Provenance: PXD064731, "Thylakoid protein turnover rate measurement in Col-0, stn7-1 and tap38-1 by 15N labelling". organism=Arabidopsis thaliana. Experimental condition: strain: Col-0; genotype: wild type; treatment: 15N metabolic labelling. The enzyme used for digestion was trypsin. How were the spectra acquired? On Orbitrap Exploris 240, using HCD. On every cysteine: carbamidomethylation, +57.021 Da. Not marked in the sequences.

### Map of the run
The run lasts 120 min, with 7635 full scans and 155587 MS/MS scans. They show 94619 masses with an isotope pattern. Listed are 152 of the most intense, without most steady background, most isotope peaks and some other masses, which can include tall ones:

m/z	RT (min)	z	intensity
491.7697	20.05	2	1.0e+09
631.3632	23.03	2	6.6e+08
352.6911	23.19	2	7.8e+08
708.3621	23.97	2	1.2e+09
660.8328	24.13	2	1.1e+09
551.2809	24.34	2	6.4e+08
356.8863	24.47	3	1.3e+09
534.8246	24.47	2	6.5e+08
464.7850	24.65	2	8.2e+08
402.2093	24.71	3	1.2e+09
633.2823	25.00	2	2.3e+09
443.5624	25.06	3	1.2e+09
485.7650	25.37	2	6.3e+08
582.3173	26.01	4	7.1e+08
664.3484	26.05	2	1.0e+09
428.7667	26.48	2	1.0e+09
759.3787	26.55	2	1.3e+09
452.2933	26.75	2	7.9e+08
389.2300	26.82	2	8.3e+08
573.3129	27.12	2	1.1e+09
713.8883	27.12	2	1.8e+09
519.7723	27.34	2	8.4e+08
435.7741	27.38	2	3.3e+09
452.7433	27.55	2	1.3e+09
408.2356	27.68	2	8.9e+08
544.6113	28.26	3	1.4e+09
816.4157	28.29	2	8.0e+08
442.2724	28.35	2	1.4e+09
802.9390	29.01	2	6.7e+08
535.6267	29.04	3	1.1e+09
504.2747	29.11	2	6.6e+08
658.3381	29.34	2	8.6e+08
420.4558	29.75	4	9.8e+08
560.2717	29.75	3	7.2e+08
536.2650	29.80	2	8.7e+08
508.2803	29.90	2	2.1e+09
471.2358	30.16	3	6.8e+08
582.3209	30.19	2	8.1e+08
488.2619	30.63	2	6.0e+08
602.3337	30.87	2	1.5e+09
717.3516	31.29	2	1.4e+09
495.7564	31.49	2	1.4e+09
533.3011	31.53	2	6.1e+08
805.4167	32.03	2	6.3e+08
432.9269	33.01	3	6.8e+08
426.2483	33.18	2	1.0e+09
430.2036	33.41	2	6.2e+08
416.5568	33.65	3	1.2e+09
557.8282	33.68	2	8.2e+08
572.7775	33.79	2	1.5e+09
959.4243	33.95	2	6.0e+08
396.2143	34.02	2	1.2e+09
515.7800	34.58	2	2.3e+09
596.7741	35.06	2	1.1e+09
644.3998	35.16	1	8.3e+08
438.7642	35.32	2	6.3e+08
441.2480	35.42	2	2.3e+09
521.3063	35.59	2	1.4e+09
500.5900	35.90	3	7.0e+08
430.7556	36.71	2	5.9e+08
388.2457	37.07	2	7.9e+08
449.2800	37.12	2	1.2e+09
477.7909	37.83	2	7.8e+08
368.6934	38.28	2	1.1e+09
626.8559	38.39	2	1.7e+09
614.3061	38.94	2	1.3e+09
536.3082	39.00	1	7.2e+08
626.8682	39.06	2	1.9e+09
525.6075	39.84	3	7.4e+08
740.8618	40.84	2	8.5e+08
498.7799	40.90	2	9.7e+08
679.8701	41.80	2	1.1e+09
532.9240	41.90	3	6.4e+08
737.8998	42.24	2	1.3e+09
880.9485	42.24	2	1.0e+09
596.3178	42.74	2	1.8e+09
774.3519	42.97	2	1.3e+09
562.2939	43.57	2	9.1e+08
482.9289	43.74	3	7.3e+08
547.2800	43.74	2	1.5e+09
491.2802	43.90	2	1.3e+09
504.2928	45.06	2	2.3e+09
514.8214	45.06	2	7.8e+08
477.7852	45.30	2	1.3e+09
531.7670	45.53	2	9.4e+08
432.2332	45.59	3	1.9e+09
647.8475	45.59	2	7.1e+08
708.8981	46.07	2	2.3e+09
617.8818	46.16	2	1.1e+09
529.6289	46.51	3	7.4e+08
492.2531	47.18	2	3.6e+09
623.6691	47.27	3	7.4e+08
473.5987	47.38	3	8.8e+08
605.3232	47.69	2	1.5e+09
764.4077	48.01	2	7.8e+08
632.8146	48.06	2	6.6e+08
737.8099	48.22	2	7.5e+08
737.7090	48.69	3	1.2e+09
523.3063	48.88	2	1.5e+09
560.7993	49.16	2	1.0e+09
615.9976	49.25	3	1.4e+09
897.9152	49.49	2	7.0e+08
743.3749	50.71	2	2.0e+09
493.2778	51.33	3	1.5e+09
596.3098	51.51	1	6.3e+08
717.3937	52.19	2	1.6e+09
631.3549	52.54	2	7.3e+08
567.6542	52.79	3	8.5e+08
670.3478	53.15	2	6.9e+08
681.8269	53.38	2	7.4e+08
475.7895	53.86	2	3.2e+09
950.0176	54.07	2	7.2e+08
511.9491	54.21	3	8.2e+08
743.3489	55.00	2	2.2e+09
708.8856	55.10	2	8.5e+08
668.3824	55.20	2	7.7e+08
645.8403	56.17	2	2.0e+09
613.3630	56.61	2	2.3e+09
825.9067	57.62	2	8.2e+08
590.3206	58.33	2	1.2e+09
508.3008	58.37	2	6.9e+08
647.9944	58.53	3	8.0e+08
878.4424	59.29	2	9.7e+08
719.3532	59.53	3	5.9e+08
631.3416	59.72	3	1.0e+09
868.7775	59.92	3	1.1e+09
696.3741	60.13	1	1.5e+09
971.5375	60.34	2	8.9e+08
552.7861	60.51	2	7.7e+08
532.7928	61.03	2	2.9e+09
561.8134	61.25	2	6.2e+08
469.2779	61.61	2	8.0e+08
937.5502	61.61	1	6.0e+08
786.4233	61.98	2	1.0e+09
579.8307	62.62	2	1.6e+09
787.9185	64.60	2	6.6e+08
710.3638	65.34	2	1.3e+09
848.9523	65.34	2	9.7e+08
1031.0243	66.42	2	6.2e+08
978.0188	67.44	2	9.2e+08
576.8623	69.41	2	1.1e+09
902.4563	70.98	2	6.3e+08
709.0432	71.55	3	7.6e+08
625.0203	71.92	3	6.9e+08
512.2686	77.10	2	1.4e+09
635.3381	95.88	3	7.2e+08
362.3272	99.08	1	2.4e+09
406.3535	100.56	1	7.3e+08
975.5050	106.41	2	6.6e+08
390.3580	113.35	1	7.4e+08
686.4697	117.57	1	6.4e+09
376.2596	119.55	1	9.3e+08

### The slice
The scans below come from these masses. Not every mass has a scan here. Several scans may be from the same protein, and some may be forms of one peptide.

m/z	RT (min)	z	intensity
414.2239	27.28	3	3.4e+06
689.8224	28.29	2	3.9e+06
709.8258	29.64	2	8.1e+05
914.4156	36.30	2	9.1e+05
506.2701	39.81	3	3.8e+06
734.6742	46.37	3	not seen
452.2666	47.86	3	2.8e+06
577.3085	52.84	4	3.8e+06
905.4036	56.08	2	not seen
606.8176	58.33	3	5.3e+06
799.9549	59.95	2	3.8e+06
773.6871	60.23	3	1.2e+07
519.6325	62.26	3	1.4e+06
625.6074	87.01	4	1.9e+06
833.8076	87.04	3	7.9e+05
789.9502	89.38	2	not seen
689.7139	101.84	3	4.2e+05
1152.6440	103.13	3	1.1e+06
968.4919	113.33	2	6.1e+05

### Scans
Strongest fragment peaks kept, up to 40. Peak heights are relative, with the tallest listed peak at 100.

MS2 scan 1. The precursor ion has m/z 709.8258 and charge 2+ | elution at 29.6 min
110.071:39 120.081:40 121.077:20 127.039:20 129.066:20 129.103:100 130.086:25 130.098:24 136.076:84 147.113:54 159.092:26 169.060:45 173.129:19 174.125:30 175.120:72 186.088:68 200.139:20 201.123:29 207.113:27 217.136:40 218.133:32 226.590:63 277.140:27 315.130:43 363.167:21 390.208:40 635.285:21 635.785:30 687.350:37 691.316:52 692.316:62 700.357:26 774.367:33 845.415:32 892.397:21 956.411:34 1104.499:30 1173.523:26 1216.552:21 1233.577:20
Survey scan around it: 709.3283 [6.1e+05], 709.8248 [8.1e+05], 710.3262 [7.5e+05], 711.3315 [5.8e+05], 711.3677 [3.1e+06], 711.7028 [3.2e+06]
Interpretation: GQEMQASPWDAAK - 0.99
Fragment assignments:
129.103 y1-H2O
130.086 y1-NH3
147.113 y1
159.092 imm. W
169.060 b2-NH3
186.088 b2
200.139 y2-H2O
201.123 y2-NH3
315.130 b3
687.350 y6
774.367 y7
845.415 y8
1104.499 y10
1216.552 y11-NH3
1233.577 y11

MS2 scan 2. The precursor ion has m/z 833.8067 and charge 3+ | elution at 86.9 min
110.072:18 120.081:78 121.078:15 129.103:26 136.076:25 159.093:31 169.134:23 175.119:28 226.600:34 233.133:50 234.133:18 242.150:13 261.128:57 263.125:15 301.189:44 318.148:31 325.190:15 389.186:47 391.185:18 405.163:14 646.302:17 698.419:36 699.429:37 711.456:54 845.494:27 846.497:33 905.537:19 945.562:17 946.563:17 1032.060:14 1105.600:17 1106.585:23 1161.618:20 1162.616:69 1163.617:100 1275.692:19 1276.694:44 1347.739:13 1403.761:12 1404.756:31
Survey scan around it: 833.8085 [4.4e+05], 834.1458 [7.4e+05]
Interpretation: KPIVWEILQEVMQGHPVLLNR - 0.60
Fragment assignments:
110.072 imm. H
159.093 imm. W
175.119 y1
711.456 y6
905.537 y8

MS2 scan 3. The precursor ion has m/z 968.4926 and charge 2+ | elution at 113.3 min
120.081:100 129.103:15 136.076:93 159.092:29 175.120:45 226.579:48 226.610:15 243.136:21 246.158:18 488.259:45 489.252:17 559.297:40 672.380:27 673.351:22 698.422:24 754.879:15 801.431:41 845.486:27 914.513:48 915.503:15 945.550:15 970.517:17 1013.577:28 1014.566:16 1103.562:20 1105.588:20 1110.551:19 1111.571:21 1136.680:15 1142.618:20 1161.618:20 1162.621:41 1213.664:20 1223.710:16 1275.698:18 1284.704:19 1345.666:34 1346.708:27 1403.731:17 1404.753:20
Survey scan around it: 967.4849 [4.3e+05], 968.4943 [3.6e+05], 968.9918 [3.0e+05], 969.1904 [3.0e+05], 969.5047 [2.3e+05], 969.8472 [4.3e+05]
Interpretation: VM[+15.9949]EYLAAEVLELAGNAAR - 0.99
Fragment assignments:
136.076 imm. Y
175.120 y1
246.158 y2
488.259 y5
559.297 y6
672.380 y7
801.431 y8
914.513 y9
1013.577 y10
1142.618 y11
1213.664 y12
1284.704 y13

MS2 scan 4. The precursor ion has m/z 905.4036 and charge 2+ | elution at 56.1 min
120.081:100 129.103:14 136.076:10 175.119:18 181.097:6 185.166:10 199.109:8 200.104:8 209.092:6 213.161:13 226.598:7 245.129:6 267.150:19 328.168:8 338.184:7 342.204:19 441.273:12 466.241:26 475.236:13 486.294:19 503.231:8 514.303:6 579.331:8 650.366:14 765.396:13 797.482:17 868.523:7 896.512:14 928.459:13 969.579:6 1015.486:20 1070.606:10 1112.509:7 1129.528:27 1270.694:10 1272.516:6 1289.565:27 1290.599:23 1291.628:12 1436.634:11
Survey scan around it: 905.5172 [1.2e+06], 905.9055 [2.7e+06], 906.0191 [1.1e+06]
Interpretation: EPFFCNSYDAIGAYR - 0.99
Fragment assignments:
120.081 imm. F
136.076 imm. Y
175.119 y1
199.109 a2
209.092 b2-H2O
245.129 int(PF)
338.184 y2
466.241 y4
503.231 b4-H2O
579.331 y5
650.366 y6
765.396 y7
928.459 y8
1015.486 y9
1112.509 y10-NH3
1129.528 y10
1289.565 y11
1436.634 y12

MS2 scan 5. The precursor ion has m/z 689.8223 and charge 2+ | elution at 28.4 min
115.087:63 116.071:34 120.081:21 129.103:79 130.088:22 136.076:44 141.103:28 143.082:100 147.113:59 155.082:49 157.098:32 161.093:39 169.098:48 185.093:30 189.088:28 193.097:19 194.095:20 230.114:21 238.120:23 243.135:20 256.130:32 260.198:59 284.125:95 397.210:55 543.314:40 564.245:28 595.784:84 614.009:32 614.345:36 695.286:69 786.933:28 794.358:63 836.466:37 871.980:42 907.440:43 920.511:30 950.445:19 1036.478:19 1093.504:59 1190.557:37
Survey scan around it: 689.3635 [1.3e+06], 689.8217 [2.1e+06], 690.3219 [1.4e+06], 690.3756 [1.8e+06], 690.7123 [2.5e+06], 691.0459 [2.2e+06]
Interpretation: STPGELVMCQEK - 0.99
Fragment assignments:
129.103 y1-H2O
130.088 y1-NH3
147.113 y1
161.093 a2
189.088 b2
238.120 int(TPG-H2O)
256.130 int(TPG)
284.125 int(PGE)
397.210 int(PGEL)
564.245 y4
595.784 y10++
695.286 y5
794.358 y6
907.440 y7
1036.478 y8
1093.504 y9
1190.557 y10

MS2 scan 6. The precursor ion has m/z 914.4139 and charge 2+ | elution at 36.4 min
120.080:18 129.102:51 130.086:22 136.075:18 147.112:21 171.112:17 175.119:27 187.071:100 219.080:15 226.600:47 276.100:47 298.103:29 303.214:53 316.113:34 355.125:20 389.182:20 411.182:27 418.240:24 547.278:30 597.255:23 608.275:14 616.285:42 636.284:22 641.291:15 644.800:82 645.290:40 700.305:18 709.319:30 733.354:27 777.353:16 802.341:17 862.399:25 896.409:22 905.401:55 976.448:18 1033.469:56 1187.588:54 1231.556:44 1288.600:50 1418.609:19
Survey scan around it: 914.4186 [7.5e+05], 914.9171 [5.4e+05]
Interpretation: [-17.0265]-QLGEEGPTGNEWEDRK - 0.99
Fragment assignments:
129.102 y1-H2O
130.086 y1-NH3
147.112 y1
171.112 int(LG)
187.071 int(GE)
298.103 int(GEE-H2O)
303.214 y2
316.113 int(GEE)
411.182 b4
418.240 y3
547.278 y4
597.255 b6
616.285 y10++
636.284 y11-NH3++
644.800 y11++
700.305 y12-H2O++
709.319 y12++
733.354 y5
777.353 b8-H2O
802.341 y14++
862.399 y6
905.401 parent-H2O++
976.448 y7
1033.469 y8
1231.556 y10
1288.600 y11

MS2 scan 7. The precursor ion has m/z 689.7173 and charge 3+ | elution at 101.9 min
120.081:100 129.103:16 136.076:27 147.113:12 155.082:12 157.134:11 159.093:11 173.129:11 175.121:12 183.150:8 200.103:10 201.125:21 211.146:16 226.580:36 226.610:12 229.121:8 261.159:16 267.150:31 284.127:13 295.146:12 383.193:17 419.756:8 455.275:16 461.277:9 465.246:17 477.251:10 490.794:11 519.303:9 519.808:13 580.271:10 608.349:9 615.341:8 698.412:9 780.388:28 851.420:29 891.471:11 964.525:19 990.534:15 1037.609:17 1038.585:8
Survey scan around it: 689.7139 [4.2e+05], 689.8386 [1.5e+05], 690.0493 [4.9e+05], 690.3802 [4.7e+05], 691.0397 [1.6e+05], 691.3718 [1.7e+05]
Interpretation: FFSLLPGEVILASLDGFNK - 0.99
Fragment assignments:
120.081 imm. F
129.103 y1-H2O
147.113 y1
155.082 int(PG)
173.129 int(SL-CO)
183.150 int(LP-CO)
201.125 int(SL)
211.146 int(LP)
229.121 int(EV)
261.159 y2
267.150 a2
284.127 int(PGE)
295.146 b2
383.193 int(PGEV)
461.277 int(FSLL)
465.246 y4
477.251 b4-H2O
580.271 y5
608.349 b5
780.388 y7
851.420 y8
891.471 b8
964.525 y9
990.534 b9

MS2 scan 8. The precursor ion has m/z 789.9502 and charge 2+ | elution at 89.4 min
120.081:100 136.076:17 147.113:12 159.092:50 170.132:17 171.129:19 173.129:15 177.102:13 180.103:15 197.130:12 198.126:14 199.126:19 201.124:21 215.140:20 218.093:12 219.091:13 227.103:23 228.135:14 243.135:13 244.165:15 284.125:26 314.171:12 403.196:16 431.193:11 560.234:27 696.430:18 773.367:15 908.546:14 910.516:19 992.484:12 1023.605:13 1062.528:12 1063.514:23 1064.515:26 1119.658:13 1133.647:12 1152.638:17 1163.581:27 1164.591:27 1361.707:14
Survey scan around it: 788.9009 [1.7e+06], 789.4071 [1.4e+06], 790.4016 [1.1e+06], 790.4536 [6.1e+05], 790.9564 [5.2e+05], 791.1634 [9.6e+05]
Interpretation: EIAIELFQTFVIR - 0.90
Fragment assignments:
120.081 imm. F
215.140 a2
243.135 b2
314.171 b3
910.516 y7
1023.605 y8
1152.638 y9

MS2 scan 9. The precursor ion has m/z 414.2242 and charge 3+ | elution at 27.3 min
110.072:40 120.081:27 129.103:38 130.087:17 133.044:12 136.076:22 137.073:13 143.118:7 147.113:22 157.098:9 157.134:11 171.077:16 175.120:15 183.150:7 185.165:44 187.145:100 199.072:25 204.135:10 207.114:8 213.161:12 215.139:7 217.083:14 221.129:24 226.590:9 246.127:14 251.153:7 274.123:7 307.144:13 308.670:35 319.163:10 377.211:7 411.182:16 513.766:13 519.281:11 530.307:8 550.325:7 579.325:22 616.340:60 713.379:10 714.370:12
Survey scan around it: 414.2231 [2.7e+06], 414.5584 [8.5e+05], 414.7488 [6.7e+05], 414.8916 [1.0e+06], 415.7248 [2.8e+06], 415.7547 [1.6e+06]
Interpretation: TICLHPLVCK - 0.99
Fragment assignments:
110.072 imm. H
129.103 y1-H2O
130.087 y1-NH3
133.044 imm. C(cam)
147.113 y1
187.145 a2
215.139 b2
307.144 y2
377.211 y6++
411.182 int(CLH)
513.766 y8++
616.340 y5

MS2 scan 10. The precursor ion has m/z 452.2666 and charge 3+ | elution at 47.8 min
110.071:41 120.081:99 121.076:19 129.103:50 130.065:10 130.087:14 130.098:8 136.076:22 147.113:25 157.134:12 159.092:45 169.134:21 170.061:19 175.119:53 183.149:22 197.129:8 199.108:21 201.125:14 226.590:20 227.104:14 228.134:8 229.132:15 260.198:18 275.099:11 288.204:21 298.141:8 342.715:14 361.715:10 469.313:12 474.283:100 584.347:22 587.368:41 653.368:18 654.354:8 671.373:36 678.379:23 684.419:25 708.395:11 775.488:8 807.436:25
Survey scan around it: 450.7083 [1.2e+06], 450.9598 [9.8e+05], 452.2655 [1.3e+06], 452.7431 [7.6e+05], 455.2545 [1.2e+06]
Interpretation: KINLDSPLWLR - 0.99
Fragment assignments:
159.092 imm. W
175.119 y1
228.134 int(IN)
229.132 y3-NH3++
288.204 y2
342.715 y5++
469.313 b4
474.283 y3
584.347 b5
587.368 y4
653.368 b6-H2O
654.354 b6-NH3
671.373 b6
684.419 y5

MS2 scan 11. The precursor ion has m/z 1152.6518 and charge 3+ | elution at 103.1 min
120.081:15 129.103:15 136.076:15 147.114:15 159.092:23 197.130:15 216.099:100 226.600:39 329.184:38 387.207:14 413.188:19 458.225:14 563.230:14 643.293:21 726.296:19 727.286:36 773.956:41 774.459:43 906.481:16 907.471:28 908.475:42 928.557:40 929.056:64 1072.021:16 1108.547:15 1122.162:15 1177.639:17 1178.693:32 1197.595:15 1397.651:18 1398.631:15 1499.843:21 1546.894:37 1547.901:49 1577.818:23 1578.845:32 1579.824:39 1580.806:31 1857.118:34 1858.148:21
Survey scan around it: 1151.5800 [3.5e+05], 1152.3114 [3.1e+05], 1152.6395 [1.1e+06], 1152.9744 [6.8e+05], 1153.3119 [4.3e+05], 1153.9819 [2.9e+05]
Interpretation: TNIEPEWMVLCLLPVLPPELRPIIQ[+0.9840]IEGGK - 0.80 or TNIEPEWMVLCLLPVLPPELRPIIQIEGGK picked at isotope +1 - 0.10
The 1 Da shift has two readings: isotope or deamidation.
Fragment assignments under the best match:
129.103 y1-H2O
147.114 y1
159.092 imm. W
216.099 b2
329.184 b3
387.207 int(LCL)
413.188 int(PEW)
458.225 b4
643.293 int(PEWMV)
774.459 y14++
929.056 y17++
1122.162 y20++
1178.693 y21++
1499.843 y26++
1547.901 y14
1857.118 y17

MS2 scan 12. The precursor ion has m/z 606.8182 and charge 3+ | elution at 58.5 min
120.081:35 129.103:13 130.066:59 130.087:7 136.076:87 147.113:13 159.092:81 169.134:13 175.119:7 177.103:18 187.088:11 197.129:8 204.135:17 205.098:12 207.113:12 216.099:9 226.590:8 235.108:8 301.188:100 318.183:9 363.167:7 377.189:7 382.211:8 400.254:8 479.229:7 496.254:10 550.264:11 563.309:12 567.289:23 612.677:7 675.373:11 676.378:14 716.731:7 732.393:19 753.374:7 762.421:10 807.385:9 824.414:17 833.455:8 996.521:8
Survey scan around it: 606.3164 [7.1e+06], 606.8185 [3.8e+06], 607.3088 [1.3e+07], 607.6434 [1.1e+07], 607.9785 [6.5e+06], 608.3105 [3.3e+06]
Interpretation: unknown

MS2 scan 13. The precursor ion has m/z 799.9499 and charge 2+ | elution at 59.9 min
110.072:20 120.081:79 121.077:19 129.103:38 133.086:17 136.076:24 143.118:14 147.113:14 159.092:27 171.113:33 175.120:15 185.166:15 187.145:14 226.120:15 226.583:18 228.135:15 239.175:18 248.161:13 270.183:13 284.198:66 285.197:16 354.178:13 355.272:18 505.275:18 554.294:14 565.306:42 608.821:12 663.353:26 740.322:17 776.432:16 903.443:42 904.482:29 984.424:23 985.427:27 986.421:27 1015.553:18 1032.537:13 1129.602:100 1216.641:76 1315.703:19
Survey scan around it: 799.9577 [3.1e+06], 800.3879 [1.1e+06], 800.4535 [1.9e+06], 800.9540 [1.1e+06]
Interpretation: IGLVSPQQISAWATK - 0.99
Fragment assignments:
129.103 y1-H2O
143.118 a2
147.113 y1
159.092 imm. W
171.113 b2
226.120 int(PQ)
248.161 y2
270.183 int(GLV)
284.198 b3
354.178 int(PQQ)
505.275 y4
554.294 int(PQQIS)
565.306 y10++
608.821 y11++
663.353 y6
776.432 y7
904.482 y8
1032.537 y9
1129.602 y10
1216.641 y11
1315.703 y12

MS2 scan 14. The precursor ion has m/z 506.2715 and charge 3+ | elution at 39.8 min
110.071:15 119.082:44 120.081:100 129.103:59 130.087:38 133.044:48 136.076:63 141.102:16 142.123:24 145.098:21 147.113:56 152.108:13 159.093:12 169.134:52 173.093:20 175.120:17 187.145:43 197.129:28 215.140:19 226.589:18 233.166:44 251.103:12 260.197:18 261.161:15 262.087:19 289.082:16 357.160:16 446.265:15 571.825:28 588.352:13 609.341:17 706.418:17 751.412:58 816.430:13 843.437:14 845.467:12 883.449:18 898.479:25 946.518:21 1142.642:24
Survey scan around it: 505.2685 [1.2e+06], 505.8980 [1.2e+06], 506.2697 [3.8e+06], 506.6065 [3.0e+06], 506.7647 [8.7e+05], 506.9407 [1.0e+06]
Interpretation: LTCPVTHVWYLK - 0.99
Fragment assignments:
110.071 imm. H
129.103 y1-H2O
130.087 y1-NH3
133.044 imm. C(cam)
136.076 imm. Y
147.113 y1
159.093 imm. W
187.145 a2
197.129 b2-H2O
215.140 b2
260.197 y2
357.160 b3-H2O
571.825 y9++
609.341 y4
845.467 y6
946.518 y7
1142.642 y9

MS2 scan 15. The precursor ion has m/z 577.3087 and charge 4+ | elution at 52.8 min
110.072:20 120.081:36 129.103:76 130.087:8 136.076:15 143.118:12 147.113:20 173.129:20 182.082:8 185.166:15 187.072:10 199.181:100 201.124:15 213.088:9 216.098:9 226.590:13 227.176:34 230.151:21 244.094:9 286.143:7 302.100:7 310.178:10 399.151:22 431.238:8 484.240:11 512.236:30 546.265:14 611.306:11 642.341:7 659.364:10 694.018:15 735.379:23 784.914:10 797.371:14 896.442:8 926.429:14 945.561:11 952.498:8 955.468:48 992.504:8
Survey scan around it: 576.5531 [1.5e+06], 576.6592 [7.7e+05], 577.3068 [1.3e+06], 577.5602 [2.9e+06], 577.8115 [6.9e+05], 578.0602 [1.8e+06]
Interpretation: IIPN[+0.9840]GEIVGEVTKPYTFHYK - 0.80
Fragment assignments:
110.072 imm. H
120.081 imm. F
129.103 y1-H2O
130.087 y1-NH3
136.076 imm. Y
147.113 y1
173.129 int(VT-CO)
187.072 int(GE)
199.181 a2
201.124 int(VT)
213.088 int(PN[+0.9840])
227.176 b2
230.151 int(TK)
286.143 int(VGE)
302.100 int(N[+0.9840]GE)
310.178 y2
399.151 int(PN[+0.9840]GE)
512.236 int(PN[+0.9840]GEI)
611.306 int(PN[+0.9840]GEIV)
642.341 y10++
694.018 y18+++
735.379 y12++
784.914 y13++
955.468 y7

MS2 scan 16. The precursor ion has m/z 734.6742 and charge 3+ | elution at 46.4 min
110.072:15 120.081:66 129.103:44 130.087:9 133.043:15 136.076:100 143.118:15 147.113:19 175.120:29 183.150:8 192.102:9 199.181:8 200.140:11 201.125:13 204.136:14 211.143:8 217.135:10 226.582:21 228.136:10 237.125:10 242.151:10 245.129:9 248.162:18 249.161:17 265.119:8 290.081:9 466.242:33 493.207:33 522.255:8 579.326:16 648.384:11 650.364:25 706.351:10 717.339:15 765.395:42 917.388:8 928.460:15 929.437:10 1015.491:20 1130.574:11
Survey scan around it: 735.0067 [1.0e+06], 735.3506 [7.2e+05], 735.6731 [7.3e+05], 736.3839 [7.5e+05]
Compared with scan 4, the neutral mass is about 392.21 Da heavier. Shared peaks include that scan's y1, y4, y5, y6, y7, y8 and y9.
Interpretation: YTKEPFFCNSYDAIGAYR - 0.99
Fragment assignments:
120.081 imm. F
133.043 imm. C(cam)
136.076 imm. Y
175.120 y1
217.135 int(PF-CO)
237.125 a2
242.151 int(AIG)
245.129 int(PF)
265.119 b2
466.242 y4
522.255 b4
579.326 y5
650.364 y6
765.395 y7
928.460 y8
1015.491 y9

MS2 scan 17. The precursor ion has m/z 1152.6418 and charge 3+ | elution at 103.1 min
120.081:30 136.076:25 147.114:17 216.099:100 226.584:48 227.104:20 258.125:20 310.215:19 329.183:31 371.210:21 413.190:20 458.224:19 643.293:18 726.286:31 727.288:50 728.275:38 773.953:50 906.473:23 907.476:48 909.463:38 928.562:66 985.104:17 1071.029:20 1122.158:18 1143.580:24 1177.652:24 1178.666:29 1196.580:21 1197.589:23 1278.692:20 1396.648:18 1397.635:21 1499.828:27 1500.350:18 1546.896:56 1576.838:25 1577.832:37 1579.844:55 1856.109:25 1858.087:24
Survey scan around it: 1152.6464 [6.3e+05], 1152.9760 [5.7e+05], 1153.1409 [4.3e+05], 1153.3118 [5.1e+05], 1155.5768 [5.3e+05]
Interpretation: TNIEPEWMVLCLLPVLPPELRPIIQIEGGK picked at isotope +1 - 0.60
Fragment assignments:
147.114 y1
216.099 b2
310.215 int(LPV)
329.183 b3
458.224 b4
643.293 int(PEWMV)
773.953 y14++
928.562 y17++
985.104 y18++
1196.580 b10-NH3
1197.589 b10-NH3 iso1
1546.896 y14
1856.109 y17

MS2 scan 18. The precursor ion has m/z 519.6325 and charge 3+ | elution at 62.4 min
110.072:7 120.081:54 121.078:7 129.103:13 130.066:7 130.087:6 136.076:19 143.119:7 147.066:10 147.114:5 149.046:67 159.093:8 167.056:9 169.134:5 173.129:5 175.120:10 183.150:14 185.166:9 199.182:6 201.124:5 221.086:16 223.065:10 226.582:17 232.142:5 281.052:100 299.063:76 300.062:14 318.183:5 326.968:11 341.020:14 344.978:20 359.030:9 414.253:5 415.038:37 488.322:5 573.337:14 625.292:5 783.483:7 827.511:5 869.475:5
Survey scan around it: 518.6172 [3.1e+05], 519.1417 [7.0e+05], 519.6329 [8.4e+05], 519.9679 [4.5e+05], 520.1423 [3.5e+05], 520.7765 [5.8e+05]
Interpretation: LGIQSFQPILVEGR - 0.90
Fragment assignments:
120.081 imm. F
143.119 a2
175.120 y1
232.142 y2
573.337 y5
783.483 y7

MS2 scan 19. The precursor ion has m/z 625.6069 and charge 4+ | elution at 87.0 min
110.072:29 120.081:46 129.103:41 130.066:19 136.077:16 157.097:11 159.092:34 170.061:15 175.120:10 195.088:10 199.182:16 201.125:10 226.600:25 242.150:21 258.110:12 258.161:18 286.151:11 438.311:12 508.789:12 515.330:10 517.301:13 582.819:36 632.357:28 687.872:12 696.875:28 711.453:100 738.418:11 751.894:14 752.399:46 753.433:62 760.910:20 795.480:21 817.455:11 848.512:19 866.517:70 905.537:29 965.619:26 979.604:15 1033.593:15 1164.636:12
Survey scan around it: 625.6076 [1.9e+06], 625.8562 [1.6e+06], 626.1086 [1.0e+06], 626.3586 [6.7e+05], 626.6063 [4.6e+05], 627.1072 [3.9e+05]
Interpretation: KPIVWEILQEVMQGHPVLLNR - 0.99
Fragment assignments:
110.072 imm. H
159.092 imm. W
175.120 y1
195.088 int(GH)
242.150 int(LQ)
258.110 int(QE)
438.311 b4
508.789 y9-NH3++
515.330 y4
517.301 y9++
582.819 y10++
632.357 y11++
687.872 y12-H2O++
696.875 y12++
711.453 y6
738.418 int(PIVWEI)
751.894 y13-H2O++
752.399 y13-NH3++
753.433 b6
760.910 y13++
817.455 y14++
848.512 y7
866.517 b7
905.537 y8
979.604 b8
1033.593 y9
1164.636 y10

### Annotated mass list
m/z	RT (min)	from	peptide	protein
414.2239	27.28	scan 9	TICLHPLVCK	rpoC1
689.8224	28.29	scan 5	STPGELVMCQEK	rpoC1
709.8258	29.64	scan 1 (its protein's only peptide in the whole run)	GQEMQASPWDAAK	GSNAP (rests on one peptide)
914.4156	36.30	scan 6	[-17.0265]-QLGEEGPTGNEWEDRK	rpoC1
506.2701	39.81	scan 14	LTCPVTHVWYLK	rpoC1
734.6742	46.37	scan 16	YTKEPFFCNSYDAIGAYR	rpoC1
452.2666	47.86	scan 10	KINLDSPLWLR	rpoC1
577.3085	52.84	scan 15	IIPN[+0.9840]GEIVGEVTKPYTFHYK (uncertain)	rpoC1, if the peptide is right
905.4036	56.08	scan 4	EPFFCNSYDAIGAYR	rpoC1
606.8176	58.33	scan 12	unassigned	-
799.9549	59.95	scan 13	IGLVSPQQISAWATK	rpoC1
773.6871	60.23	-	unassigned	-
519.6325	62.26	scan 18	LGIQSFQPILVEGR	rpoC1
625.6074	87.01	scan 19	KPIVWEILQEVMQGHPVLLNR	rpoC1
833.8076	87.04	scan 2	KPIVWEILQEVMQGHPVLLNR (uncertain)	rpoC1, if the peptide is right
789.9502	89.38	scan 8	EIAIELFQTFVIR	rpoC1
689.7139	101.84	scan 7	FFSLLPGEVILASLDGFNK	ERD7
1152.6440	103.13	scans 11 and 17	TNIEPEWMVLCLLPVLPPELRPIIQ[+0.9840]IEGGK (uncertain)	rpoC1
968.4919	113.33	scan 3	VM[+15.9949]EYLAAEVLELAGNAAR	Histone H2A (Q8GUH3)

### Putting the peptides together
- Scans 4, 5, 6, 8, 9, 10, 11, 13, 14, 16, 18 and 19: 12 peptides of DNA-directed RNA polymerase subunit beta' (rpoC1, P56763). These scans cover residues 12-26, 109-120, 221-236, 257-286, 315-326, 400-412, 434-454, 461-484, 575-592 and 595-605 of its 680 residues. Scans 2, 15 and 17 may belong here too.